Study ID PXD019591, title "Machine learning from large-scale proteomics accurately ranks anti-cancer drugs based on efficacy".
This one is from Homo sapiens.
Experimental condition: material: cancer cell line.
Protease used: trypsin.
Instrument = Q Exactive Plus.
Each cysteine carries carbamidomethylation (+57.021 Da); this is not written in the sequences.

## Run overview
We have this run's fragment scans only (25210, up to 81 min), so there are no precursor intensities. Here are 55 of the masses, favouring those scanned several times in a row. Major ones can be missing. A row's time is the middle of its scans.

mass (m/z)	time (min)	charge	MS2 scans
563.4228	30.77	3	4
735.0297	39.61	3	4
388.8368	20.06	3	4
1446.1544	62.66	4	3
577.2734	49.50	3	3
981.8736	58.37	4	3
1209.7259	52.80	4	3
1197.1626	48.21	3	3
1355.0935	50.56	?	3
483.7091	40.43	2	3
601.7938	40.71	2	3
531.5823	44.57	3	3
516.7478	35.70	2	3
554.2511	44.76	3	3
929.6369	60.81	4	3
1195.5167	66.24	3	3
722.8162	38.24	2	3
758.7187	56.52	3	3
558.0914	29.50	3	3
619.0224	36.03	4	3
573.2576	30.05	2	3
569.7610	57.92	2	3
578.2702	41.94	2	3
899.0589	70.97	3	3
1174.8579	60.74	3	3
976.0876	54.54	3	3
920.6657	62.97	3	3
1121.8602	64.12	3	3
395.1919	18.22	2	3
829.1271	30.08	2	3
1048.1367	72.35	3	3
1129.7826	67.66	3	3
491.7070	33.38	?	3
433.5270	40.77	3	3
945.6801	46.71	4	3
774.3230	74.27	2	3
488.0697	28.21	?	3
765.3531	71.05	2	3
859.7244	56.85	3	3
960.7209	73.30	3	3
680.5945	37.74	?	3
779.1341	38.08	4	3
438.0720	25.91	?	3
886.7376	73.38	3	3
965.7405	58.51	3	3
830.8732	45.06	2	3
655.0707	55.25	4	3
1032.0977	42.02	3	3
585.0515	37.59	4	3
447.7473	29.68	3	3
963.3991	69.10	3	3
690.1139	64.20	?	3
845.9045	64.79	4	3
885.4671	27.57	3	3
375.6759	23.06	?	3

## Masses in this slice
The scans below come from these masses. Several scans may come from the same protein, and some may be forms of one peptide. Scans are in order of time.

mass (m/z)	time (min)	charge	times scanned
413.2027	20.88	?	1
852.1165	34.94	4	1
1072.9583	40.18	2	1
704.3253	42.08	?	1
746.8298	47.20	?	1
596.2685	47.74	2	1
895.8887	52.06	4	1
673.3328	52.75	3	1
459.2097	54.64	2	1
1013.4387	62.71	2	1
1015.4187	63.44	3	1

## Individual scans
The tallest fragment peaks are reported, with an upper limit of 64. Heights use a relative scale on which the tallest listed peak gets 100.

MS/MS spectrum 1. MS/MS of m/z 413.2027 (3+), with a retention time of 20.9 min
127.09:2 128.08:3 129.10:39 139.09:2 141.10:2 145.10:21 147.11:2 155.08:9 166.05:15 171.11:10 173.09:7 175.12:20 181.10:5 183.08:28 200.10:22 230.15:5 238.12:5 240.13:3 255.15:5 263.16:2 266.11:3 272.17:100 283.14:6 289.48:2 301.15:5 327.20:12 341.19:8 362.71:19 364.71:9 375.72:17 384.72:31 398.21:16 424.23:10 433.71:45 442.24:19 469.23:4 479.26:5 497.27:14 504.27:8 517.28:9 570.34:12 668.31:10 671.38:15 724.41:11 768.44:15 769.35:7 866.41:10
Annotated peaks: 175.12 [y1+ +R] | 272.17 [y2+ +P] | 668.31 [y5+ +KTS(ph)] | 769.35 [y6+ +T] | 866.41 [y7+ +P] | 433.71 [y7++] | 469.23 [y8++ +A] | 200.10 [b2+ +AQ] | 301.15 [b3+ +T] | 255.15 [y2-NH3+] | 341.19 [y3-H3PO4+] | 442.24 [y4-H3PO4+] | 570.34 [y5-H3PO4+] | 671.38 [y6-H3PO4+] | 768.44 [y7-H3PO4+] | 384.72 [y7-H3PO4++] | 183.08 [b2-NH3+] | 283.14 [b3-H2O+] | 145.10 [internal-TA-CO] | 155.08 [internal-TA-H2O] | 173.09 [internal-TA] | 230.15 [internal-TK] | 327.20 [internal-PTK]
What it could be:
#1 AQTAPTKTS(ph)PR [highly likely]

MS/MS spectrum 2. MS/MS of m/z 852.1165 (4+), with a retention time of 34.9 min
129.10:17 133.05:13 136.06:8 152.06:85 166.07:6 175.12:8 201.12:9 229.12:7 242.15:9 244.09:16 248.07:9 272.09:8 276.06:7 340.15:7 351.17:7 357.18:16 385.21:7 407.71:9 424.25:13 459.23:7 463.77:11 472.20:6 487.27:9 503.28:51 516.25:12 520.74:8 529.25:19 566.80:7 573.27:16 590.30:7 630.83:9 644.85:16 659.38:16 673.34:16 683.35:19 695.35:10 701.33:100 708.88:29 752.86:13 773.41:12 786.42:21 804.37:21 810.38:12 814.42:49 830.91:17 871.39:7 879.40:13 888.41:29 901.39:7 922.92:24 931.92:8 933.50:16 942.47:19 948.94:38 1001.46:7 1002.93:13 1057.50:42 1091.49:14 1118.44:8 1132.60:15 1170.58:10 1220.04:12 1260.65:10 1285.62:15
Annotated peaks: no ion series assigned
What it could be: no peptide assigned

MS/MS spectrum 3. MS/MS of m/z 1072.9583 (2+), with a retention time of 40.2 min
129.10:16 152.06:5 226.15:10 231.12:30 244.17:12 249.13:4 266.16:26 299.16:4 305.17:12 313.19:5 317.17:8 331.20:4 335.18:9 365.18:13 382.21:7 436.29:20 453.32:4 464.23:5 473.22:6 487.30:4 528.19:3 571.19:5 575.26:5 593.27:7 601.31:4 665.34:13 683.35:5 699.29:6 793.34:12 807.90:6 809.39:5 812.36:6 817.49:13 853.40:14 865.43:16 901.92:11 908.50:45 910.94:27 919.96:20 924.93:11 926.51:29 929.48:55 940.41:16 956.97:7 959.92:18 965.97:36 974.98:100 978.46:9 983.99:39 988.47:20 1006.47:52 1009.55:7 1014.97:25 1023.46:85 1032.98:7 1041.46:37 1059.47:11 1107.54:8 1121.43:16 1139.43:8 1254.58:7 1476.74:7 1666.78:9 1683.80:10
Annotated peaks: 244.17 [y2+ +PK] | 571.19 [y4+ +CS(ph)] | 699.29 [y5+ +K] | 812.36 [y6+ +L] | 1006.47 [y8+ +PP] | 1254.58 [y10+ +FT] | 266.16 [b2+ +KH] | 1139.43 [b9+] | 129.10 [y1-H2O+] | 226.15 [y2-H2O+] | 313.19 [y3-H3PO4+] | 473.22 [y4-H3PO4+] | 601.31 [y5-H3PO4+] | 908.50 [y8-H3PO4+] | 988.47 [y8-H2O+] | 1009.55 [y9-H3PO4+] | 807.90 [y14-H3PO4++] | 959.92 [y16-H3PO4++] | 249.13 [b2-NH3+] | 335.18 [b3-H3PO4+] | 464.23 [b4-H3PO4+] | 593.27 [b5-H3PO4+] | 793.34 [b7-H3PO4+] | 940.41 [b8-H3PO4+] | 1041.46 [b9-H3PO4+] | 1121.43 [b9-H2O+] | 1476.74 [b13-H3PO4+] | 436.29 [internal-PPLK]
What it could be:
#1 KHS(ph)EEAEFTPPLKCS(ph)PK [almost certain]

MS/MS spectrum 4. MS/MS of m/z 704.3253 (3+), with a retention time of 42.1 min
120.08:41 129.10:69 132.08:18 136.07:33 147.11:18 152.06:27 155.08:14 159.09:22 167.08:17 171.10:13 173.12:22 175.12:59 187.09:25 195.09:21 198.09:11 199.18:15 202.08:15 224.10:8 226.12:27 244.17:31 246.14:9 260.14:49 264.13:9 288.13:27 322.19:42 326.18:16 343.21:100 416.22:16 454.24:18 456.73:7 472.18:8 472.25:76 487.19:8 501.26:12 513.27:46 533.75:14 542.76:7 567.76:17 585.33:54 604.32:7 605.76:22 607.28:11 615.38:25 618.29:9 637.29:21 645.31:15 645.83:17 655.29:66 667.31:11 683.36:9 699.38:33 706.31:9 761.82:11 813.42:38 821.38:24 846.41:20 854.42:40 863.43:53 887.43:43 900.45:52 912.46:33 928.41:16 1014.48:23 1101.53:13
Annotated peaks: 175.12 [y1+ +R] | 343.21 [y3+ +PA] | 472.25 [y4+ +E] | 585.33 [y5+ +I] | 699.38 [y6+ +N] | 813.42 [y7+ +N] | 900.45 [y8+ +S] | 1014.48 [y9+ +N] | 1101.53 [y10+ +S] | 288.13 [b2+ +TW] | 501.26 [b4+ +GR] | 326.18 [y3-NH3+] | 454.24 [y4-H2O+] | 542.76 [y10-NH3++] | 863.43 [y16-H3PO4++] | 683.36 [b6-H3PO4+] | 912.46 [b8-H3PO4+] | 456.73 [b8-H3PO4++] | 260.14 [a2+] | 202.08 [internal-SN] | 159.09 [immonium W]
What it could be:
#1 TWGRLS(ph)TQSNSNNIEPAR [more likely than not]
#2 TWGRLST(ph)QSNSNNIEPAR [less likely]
The peaks do not settle the modification site.

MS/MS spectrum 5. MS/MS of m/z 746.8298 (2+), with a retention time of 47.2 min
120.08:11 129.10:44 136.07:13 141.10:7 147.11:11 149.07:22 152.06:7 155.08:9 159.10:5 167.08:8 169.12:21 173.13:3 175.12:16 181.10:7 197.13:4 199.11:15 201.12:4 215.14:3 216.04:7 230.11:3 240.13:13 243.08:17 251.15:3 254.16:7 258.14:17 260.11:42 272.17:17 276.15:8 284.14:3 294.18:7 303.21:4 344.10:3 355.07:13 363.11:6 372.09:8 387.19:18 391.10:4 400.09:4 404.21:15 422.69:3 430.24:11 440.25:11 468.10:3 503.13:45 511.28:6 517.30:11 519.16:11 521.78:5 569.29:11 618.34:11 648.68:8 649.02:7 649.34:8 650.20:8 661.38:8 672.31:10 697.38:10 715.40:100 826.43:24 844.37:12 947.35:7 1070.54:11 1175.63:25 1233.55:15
Annotated peaks: 147.11 [y1+ +K] | 276.15 [y2+ +E] | 404.21 [y3+ +Q] | 517.30 [y4+ +I] | 618.34 [y5+ +T] | 715.40 [y6+ +P] | 1233.55 [y9+ +Y(ph)FQ] | 260.11 [b2+ +MQ] | 503.13 [b3+ +Y(ph)] | 650.20 [b4+ +F] | 129.10 [y1-H2O+] | 387.19 [y3-NH3+] | 697.38 [y6-H2O+] | 826.43 [y7-NH3+] | 672.31 [y10-H2O++] | 243.08 [b2-NH3+] | 181.10 [internal-PT-H2O] | 197.13 [internal-TI-H2O] | 199.11 [internal-PT] | 215.14 [internal-TI] | 344.10 [internal-QY(ph)-CO] | 363.11 [internal-Y(ph)F-CO] | 372.09 [internal-QY(ph)] | 391.10 [internal-Y(ph)F] | 440.25 [internal-QPTI] | 519.16 [internal-QY(ph)F] | 569.29 [internal-PTIQE] | 120.08 [immonium F] | 216.04 [immonium Y(ph)]
What it could be:
#1 MQY(ph)FQPTIQEK [almost certain]

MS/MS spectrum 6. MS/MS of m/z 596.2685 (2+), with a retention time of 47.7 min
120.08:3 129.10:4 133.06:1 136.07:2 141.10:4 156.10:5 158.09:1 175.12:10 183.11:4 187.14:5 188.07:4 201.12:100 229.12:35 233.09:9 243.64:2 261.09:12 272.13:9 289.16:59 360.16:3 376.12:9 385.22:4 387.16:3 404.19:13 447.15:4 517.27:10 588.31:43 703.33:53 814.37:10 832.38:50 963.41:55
Annotated peaks: 175.12 [y1+ +R] | 289.16 [y2+ +N] | 404.19 [y3+ +D] | 517.27 [y4+ +I] | 588.31 [y5+ +A] | 703.33 [y6+ +D] | 832.38 [y7+ +E] | 963.41 [y8+ +M] | 229.12 [b2+ +DI] | 360.16 [b3+ +M] | 158.09 [y1-NH3+] | 272.13 [y2-NH3+] | 387.16 [y3-NH3+] | 814.37 [y7-H2O+] | 201.12 [a2+] | 233.09 [internal-ME-CO] | 261.09 [internal-ME] | 376.12 [internal-MED] | 447.15 [internal-MEDA]
What it could be:
#1 DIMEDAIDNR [almost certain]

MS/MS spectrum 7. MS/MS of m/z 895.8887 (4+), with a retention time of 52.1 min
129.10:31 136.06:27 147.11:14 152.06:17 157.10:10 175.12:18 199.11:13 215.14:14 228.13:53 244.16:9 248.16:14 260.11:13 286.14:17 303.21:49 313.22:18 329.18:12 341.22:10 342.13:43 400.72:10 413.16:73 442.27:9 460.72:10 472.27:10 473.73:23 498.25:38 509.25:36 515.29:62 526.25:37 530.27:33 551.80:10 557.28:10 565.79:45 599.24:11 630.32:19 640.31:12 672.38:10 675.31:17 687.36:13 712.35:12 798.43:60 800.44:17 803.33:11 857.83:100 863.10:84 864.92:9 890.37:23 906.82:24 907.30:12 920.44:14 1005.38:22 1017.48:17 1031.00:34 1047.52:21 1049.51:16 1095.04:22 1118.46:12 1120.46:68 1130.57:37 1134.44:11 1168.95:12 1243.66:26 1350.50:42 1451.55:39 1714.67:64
Annotated peaks: 175.12 [y1+ +R] | 303.21 [y2+ +K] | 515.29 [y4+ +PD] | 630.32 [y5+ +D] | 1118.46 [y9+] | 906.82 [y15++] | 672.38 [b7+] | 800.44 [b8+ +Q] | 400.72 [b8++] | 530.27 [b10++ +MQ] | 1130.57 [b11+ +A] | 565.79 [b11++] | 1243.66 [b12+ +I] | 1714.67 [y15-H3PO4+] | 857.83 [y15-H3PO4++] | 1120.46 [y20-H3PO4++] | 557.28 [b11-NH3++] | 342.13 [internal-PED] | 413.16 [internal-PEDA] | 526.25 [internal-PEDAI]
What it could be:
#1 LPHAPGVQMQAIPEDAIPEES(ph)GDEDEDDPDKR [highly likely]

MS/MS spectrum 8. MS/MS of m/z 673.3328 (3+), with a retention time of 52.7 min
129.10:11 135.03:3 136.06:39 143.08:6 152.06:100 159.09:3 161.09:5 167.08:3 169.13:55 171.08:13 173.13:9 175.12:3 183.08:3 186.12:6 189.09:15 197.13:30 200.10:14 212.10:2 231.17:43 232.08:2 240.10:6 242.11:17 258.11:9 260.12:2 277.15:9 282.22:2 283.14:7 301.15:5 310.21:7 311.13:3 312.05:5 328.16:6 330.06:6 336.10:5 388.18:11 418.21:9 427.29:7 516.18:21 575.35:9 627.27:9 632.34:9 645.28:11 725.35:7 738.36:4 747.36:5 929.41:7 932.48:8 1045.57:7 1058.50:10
Annotated peaks: 231.17 [y2+ +IV] | 427.29 [y4+ +PV] | 189.09 [b2+ +ST] | 260.12 [b3+ +A] | 388.18 [b4+ +Q] | 645.28 [b6+ +QE] | 171.08 [b2-H2O+] | 242.11 [b3-H2O+] | 627.27 [b6-H2O+] | 747.36 [b15-H3PO4++] | 161.09 [a2+] | 283.14 [internal-TAQ-H2O] | 301.15 [internal-TAQ] | 310.21 [internal-PVI] | 328.16 [internal-AQQ] | 336.10 [internal-PAS(ph)]
What it could be:
#1 STAQQELDGKPAS(ph)PTPVIV [more likely than not]
#2 STAQQELDGKPASPT(ph)PVIV [less likely]
The peaks do not settle the modification site.

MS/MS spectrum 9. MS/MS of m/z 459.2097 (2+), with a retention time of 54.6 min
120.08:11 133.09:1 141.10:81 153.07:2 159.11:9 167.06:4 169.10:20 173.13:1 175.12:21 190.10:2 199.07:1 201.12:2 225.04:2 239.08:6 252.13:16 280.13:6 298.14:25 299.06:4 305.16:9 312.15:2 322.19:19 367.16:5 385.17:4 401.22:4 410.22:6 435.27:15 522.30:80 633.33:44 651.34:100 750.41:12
Annotated peaks: 175.12 [y1+ +R] | 322.19 [y2+ +F] | 435.27 [y3+ +L] | 522.30 [y4+ +S] | 651.34 [y5+ +E] | 750.41 [y6+ +V] | 305.16 [y2-NH3+] | 633.33 [y5-H2O+] | 169.10 [b2-H3PO4+] | 298.14 [b3-H3PO4+] | 385.17 [b4-H3PO4+] | 239.08 [a2+] | 410.22 [prec-H3PO4++] | 173.13 [internal-SL-CO] | 201.12 [internal-SL] | 120.08 [immonium F]
What it could be:
#1 S(ph)VESLFR [almost certain]

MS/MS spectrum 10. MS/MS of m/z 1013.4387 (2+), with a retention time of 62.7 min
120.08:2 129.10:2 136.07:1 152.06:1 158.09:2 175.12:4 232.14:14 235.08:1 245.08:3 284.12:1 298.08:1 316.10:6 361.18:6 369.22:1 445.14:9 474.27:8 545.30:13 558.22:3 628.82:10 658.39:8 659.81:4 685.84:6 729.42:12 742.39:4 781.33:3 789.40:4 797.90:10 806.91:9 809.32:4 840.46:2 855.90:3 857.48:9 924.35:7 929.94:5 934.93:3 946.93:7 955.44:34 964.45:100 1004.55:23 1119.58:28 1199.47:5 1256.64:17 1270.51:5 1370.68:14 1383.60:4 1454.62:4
Annotated peaks: 175.12 [y1+ +R] | 232.14 [y2+ +G] | 361.18 [y3+ +E] | 474.27 [y4+ +L] | 545.30 [y5+ +A] | 658.39 [y6+ +L] | 729.42 [y7+ +A] | 857.48 [y8+ +Q] | 1004.55 [y9+ +F] | 1119.58 [y10+ +D] | 1256.64 [y11+ +H] | 628.82 [y11++] | 1370.68 [y12+ +N] | 685.84 [y12++] | 742.39 [y13++ +L] | 806.91 [y14++ +E] | 929.94 [y16++ +MD] | 158.09 [y1-NH3+] | 840.46 [y8-NH3+] | 797.90 [y14-H2O++] | 855.90 [y15-NH3++] | 316.10 [b3-H3PO4+] | 445.14 [b4-H3PO4+] | 558.22 [b5-H3PO4+] | 809.32 [b7-H3PO4+] | 924.35 [b8-H3PO4+] | 1199.47 [b10-H3PO4+] | 1270.51 [b11-H3PO4+] | 1383.60 [b12-H3PO4+] | 1454.62 [b13-H3PO4+] | 964.45 [prec-H3PO4++] | 245.08 [internal-DE] | 120.08 [immonium F]
What it could be:
#1 S(ph)MDELNHDFQALALEGR [almost certain]

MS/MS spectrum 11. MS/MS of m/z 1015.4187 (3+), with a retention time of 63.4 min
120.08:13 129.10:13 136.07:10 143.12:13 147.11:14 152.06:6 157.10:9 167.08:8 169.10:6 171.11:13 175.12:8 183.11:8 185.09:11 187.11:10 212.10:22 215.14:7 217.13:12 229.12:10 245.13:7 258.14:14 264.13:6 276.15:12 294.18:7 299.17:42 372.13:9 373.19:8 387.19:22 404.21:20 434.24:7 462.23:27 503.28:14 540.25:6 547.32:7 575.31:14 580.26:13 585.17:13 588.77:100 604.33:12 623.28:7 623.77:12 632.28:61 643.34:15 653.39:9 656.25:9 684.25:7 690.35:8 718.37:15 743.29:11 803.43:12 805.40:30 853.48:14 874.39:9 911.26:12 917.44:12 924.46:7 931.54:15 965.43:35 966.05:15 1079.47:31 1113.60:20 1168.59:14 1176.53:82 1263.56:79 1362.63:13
Annotated peaks: 147.11 [y1+ +K] | 276.15 [y2+ +E] | 404.21 [y3+ +Q] | 503.28 [y4+ +V] | 604.33 [y5+ +T] | 718.37 [y6+ +N] | 805.40 [y7+ +S] | 965.43 [y8+ +C] | 1079.47 [y9+ +N] | 540.25 [y9++] | 1176.53 [y10+ +P] | 588.77 [y10++] | 1263.56 [y11+ +S] | 632.28 [y11++] | 1362.63 [y12+ +V] | 171.11 [b2+ +GI] | 299.17 [b3+ +Q] | 462.23 [b4+ +Y] | 575.31 [b5+ +I] | 690.35 [b6+ +D] | 803.43 [b7+ +L] | 129.10 [y1-H2O+] | 258.14 [y2-H2O+] | 387.19 [y3-NH3+] | 580.26 [y10-NH3++] | 623.28 [y11-H2O++] | 623.77 [y11-NH3++] | 143.12 [a2+] | 434.24 [a4+] | 547.32 [a5+] | 157.10 [internal-SP-CO] | 167.08 [internal-SP-H2O] | 185.09 [internal-SP] | 187.11 [internal-VS] | 212.10 [internal-PN] | 229.12 [internal-ID] | 372.13 [internal-PNC] | 136.07 [immonium Y]
What it could be:
#1 GIQYIDLS(ph)SDS(ph)EDVVSPNCSNTVQEK [less likely]
#2 GIQYIDLS(ph)S(ph)DSEDVVSPNCSNTVQEK [less likely]
#3 GIQYIDLSS(ph)DS(ph)EDVVSPNCSNTVQEK [less likely]
The peaks do not settle the modification site.

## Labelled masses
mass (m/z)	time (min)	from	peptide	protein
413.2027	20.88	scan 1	AQTAPTKTS(ph)PR	TRIP12
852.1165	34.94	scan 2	unassigned	-
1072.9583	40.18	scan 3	KHS(ph)EEAEFTPPLKCS(ph)PK	POLR1F
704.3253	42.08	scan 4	TWGRLS(ph)TQSNSNNIEPAR (site uncertain)	TRIP12
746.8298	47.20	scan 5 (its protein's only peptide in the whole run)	MQY(ph)FQPTIQEK	XRN1 (or a close relative) (rests on one peptide)
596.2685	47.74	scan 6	DIMEDAIDNR	STXBP3
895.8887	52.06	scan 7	LPHAPGVQMQAIPEDAIPEES(ph)GDEDEDDPDKR	HDAC1
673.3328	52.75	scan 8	STAQQELDGKPAS(ph)PTPVIV (site uncertain)	COPB2
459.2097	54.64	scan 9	S(ph)VESLFR	GOLGA4
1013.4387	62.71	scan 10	S(ph)MDELNHDFQALALEGR	PUM1
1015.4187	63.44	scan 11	GIQYIDLS(ph)SDS(ph)EDVVSPNCSNTVQEK (site uncertain)	SMARCAD1

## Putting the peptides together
- Scans 1 and 4: 2 peptides of E3 ubiquitin-protein ligase TRIP12 (TRIP12, Q14669). These scans cover residues 1049-1066 and 1419-1429 of its 1992 residues.